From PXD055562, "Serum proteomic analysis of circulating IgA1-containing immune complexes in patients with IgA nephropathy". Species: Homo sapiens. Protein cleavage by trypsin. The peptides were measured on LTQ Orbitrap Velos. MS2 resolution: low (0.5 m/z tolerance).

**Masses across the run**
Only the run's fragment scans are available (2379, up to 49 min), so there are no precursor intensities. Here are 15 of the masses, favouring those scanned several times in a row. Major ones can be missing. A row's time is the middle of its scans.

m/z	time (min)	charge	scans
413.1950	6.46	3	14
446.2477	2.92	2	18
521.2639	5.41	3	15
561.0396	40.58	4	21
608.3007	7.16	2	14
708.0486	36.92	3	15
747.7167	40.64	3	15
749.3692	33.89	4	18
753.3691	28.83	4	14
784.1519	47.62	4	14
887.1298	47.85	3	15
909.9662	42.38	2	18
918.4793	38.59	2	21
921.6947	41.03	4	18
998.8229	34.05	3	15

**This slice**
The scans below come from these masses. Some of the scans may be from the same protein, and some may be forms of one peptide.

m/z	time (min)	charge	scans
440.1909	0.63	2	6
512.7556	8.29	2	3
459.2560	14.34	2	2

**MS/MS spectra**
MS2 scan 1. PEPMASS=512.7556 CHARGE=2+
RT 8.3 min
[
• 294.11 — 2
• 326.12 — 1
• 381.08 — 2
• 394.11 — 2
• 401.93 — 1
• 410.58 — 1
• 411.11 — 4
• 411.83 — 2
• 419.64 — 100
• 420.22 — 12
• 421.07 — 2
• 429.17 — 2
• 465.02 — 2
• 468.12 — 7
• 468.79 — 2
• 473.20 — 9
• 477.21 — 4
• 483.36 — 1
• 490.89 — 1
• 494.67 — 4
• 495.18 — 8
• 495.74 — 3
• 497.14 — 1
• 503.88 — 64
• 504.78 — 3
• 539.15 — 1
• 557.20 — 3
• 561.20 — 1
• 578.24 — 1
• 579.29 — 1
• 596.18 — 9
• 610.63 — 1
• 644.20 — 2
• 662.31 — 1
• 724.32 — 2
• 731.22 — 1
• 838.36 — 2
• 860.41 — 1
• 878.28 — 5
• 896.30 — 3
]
Annotated peaks:
* 468.12 = y(4)
* 596.18 = y(5) +Q
* 724.32 = y(6) +K
* 419.64 = y(7)^2 +N
* 477.21 = y(8)^2 +D
* 429.17 = b(4)
* 557.20 = b(5) +Q
* 644.20 = b(6) +S
* 878.28 = b(8) +SF
* 411.11 = b(4)-18
* 503.88 = precursor-18^2
Proposed peptides: {"ADNKQSSFK": "firm"}
From: Inter-alpha-trypsin inhibitor heavy chain H1 (ITIH1, P19827)

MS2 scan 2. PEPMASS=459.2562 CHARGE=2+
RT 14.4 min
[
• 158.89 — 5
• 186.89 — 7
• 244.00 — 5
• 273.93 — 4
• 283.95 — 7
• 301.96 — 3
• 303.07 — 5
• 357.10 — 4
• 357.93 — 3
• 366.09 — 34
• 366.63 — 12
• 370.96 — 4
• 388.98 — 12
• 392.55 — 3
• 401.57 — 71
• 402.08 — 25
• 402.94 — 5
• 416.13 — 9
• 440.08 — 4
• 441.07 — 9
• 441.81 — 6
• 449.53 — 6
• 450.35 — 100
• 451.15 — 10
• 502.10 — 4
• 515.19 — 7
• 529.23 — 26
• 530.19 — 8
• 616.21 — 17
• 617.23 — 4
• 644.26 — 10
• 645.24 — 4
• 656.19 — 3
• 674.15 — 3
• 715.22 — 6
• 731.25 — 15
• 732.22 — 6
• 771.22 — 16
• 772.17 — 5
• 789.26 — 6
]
Annotated peaks:
* 303.07 = y(2) +RK
* 416.13 = y(3) +L
* 515.19 = y(4) +V
* 616.21 = y(5) +T
* 401.57 = y(7)^2 +DA
* 301.96 = b(3) +DDA
* 502.10 = b(5) +TV
* 771.22 = b(7) +LR
* 283.95 = b(3)-18
* 273.93 = a(3)
* 450.35 = precursor-18^2
* 617.23 = y(5) 13C
* 772.17 = b(7) 13C
Proposed peptides: {"DDATVLRK": "fair", "DADTVLRK": "speculative"}
From: Testis-specific serine/threonine-protein kinase 2 (TSSK2, Q96PF2), if the peptide is right

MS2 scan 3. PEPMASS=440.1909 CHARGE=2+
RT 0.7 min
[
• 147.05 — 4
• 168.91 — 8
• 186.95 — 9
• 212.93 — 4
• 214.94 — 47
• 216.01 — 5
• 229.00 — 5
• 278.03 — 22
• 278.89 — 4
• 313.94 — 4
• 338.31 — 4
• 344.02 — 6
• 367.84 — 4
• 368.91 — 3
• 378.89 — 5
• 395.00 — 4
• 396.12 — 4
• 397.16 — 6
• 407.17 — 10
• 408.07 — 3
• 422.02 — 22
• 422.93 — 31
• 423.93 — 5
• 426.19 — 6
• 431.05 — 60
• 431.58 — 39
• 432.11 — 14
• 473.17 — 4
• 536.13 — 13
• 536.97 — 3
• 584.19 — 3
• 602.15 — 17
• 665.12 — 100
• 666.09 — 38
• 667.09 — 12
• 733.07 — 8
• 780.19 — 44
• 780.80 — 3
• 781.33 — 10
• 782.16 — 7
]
Annotated peaks:
* 147.05 = y(1) +K
* 278.03 = y(2) +M
* 407.17 = y(3) +E
* 536.13 = y(4) +E
* 665.12 = y(5) +E
* 780.19 = y(6) +D
* 214.94 = b(2) +VD
* 344.02 = b(3) +E
* 473.17 = b(4) +E
* 602.15 = b(5) +E
* 733.07 = b(6) +M
* 584.19 = b(5)-18
* 186.95 = a(2)
* 431.05 = precursor-18^2
* 408.07 = y(3) 13C
* 536.97 = y(4) 13C
* 666.09 = y(5) 13C
Proposed peptides: {"VDEEEMK": "firm"}
From: Inter-alpha-trypsin inhibitor heavy chain H1 (ITIH1, P19827)

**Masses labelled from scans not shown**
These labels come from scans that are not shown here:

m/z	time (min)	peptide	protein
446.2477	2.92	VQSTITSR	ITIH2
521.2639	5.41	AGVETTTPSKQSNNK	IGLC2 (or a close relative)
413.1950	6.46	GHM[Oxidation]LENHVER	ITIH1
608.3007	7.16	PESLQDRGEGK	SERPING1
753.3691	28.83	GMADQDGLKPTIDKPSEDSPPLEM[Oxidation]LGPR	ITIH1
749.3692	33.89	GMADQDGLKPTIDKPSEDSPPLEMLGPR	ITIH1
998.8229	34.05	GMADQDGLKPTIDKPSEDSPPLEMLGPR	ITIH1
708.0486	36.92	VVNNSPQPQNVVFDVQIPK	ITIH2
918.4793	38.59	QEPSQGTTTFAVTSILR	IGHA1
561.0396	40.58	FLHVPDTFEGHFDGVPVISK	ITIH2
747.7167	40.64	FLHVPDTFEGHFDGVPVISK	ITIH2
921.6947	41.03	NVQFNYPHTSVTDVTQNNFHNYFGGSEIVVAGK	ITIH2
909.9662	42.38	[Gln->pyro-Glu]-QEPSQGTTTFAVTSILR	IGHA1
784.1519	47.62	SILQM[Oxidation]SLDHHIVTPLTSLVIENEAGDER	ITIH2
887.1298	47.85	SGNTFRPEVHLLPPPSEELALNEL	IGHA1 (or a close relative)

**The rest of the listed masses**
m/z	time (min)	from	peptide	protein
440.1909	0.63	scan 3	VDEEEMK	ITIH1
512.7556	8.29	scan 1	ADNKQSSFK	ITIH1
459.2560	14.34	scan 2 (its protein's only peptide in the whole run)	DDATVLRK (uncertain)	TSSK2, if the peptide is right (rests on one peptide)

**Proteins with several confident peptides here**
- Scans 1 and 3: 2 peptides of Inter-alpha-trypsin inhibitor heavy chain H1 (ITIH1, P19827). These scans cover residues 516-524 and 542-548 of its 911 residues.